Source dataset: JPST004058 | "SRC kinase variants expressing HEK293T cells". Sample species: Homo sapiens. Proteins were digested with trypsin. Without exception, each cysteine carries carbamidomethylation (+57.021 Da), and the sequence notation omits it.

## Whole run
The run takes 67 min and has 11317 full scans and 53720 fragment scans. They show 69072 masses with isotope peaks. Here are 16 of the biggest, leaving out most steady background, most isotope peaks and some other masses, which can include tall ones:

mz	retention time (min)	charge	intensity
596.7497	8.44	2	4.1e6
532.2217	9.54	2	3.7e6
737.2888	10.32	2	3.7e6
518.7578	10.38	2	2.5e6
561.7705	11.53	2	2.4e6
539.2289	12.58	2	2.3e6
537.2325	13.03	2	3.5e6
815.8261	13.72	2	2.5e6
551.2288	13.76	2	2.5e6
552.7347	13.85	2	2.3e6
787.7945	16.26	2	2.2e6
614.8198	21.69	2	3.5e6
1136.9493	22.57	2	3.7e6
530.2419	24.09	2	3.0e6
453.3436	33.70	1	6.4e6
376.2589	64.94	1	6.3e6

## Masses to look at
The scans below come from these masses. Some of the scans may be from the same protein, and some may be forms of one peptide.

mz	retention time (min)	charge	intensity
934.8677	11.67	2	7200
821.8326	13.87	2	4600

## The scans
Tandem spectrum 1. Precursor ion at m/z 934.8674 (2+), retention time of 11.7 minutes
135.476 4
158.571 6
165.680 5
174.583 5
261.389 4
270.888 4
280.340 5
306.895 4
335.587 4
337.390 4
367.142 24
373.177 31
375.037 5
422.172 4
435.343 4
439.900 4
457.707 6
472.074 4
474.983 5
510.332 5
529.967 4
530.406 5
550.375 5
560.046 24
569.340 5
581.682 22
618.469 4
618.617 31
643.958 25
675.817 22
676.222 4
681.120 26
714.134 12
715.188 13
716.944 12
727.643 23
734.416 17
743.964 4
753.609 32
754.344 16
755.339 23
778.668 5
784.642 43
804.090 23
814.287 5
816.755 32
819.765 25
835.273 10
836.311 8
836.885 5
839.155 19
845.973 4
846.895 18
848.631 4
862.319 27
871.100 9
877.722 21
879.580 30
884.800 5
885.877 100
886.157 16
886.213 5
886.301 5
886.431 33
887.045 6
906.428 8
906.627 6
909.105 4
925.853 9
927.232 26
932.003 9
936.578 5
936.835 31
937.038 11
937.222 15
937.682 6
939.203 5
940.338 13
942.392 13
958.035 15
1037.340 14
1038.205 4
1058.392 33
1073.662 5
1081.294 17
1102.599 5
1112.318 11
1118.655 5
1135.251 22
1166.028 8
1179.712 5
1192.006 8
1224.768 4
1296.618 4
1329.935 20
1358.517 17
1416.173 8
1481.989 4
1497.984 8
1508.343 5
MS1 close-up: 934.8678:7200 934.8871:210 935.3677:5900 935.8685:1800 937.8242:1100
Proposed peptides:
1) KASGS(ph)ENEGDY(ph)NPGRK	0.30
2) KAS(ph)GSENEGDY(ph)NPGRK	0.20
3) KAS(ph)GS(ph)ENEGDYNPGRK	0.05
Too few site-determining ions to place the modification firmly.
From: DNA topoisomerase 2-beta (TOP2B, Q02880), if the peptide is right
Fragment ions (best match): y11 = 1358.517, b9 = 940.338, y15-NH3^2 = 862.319, b10-H2O = 1037.340, precursor-H3PO4^2 = 885.877, precursor-H2O^2 = 925.853

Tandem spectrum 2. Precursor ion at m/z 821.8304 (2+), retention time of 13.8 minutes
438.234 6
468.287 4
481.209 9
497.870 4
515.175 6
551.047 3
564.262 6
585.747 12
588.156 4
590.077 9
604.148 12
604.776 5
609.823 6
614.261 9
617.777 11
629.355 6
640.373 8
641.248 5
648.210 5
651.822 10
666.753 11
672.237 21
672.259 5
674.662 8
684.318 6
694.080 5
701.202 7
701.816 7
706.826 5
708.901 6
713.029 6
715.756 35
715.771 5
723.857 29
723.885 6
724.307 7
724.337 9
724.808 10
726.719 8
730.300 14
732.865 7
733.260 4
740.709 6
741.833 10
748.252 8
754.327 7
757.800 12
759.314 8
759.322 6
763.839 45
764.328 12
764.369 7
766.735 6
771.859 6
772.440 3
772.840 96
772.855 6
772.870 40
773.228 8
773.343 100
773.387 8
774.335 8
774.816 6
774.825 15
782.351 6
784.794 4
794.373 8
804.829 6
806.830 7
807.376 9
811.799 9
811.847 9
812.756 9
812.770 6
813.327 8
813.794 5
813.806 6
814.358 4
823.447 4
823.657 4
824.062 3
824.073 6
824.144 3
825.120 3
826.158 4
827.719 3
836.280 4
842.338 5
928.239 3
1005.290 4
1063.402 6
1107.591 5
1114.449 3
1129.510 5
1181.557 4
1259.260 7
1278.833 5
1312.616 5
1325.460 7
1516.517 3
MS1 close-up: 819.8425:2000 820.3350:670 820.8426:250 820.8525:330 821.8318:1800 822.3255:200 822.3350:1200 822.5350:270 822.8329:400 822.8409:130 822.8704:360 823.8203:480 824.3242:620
Proposed peptides:
1) LVSPSRS(ph)TSS(ph)CSSK	0.25
2) LVSPSRS(ph)TSSCSS(ph)K	0.15
3) LVSPSRS(ph)TS(ph)SCSSK	0.10
4) LVSPSRS(ph)TSSCS(ph)SK	0.05
Too few site-determining ions to place the modification firmly.
From: Oxysterol-binding protein-related protein 3 (OSBPL3, Q9H4L5), if the peptide is right
Fragment ions (best match): y4 = 481.209, y5 = 648.210, y7 = 836.280, y11^2 = 672.237, y12^2 = 715.756, b6 = 640.373, b7 = 807.376, y11-H2O = 1325.460, y12-H3PO4^2 = 666.753, precursor-H3PO4^2 = 772.840, precursor-NH3^2 = 813.327

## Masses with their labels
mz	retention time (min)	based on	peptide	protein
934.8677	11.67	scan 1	KASGS(ph)ENEGDY(ph)NPGRK (only a guess)	TOP2B, if the peptide is right
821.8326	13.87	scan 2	LVSPSRS(ph)TSS(ph)CSSK (only a guess)	OSBPL3, if the peptide is right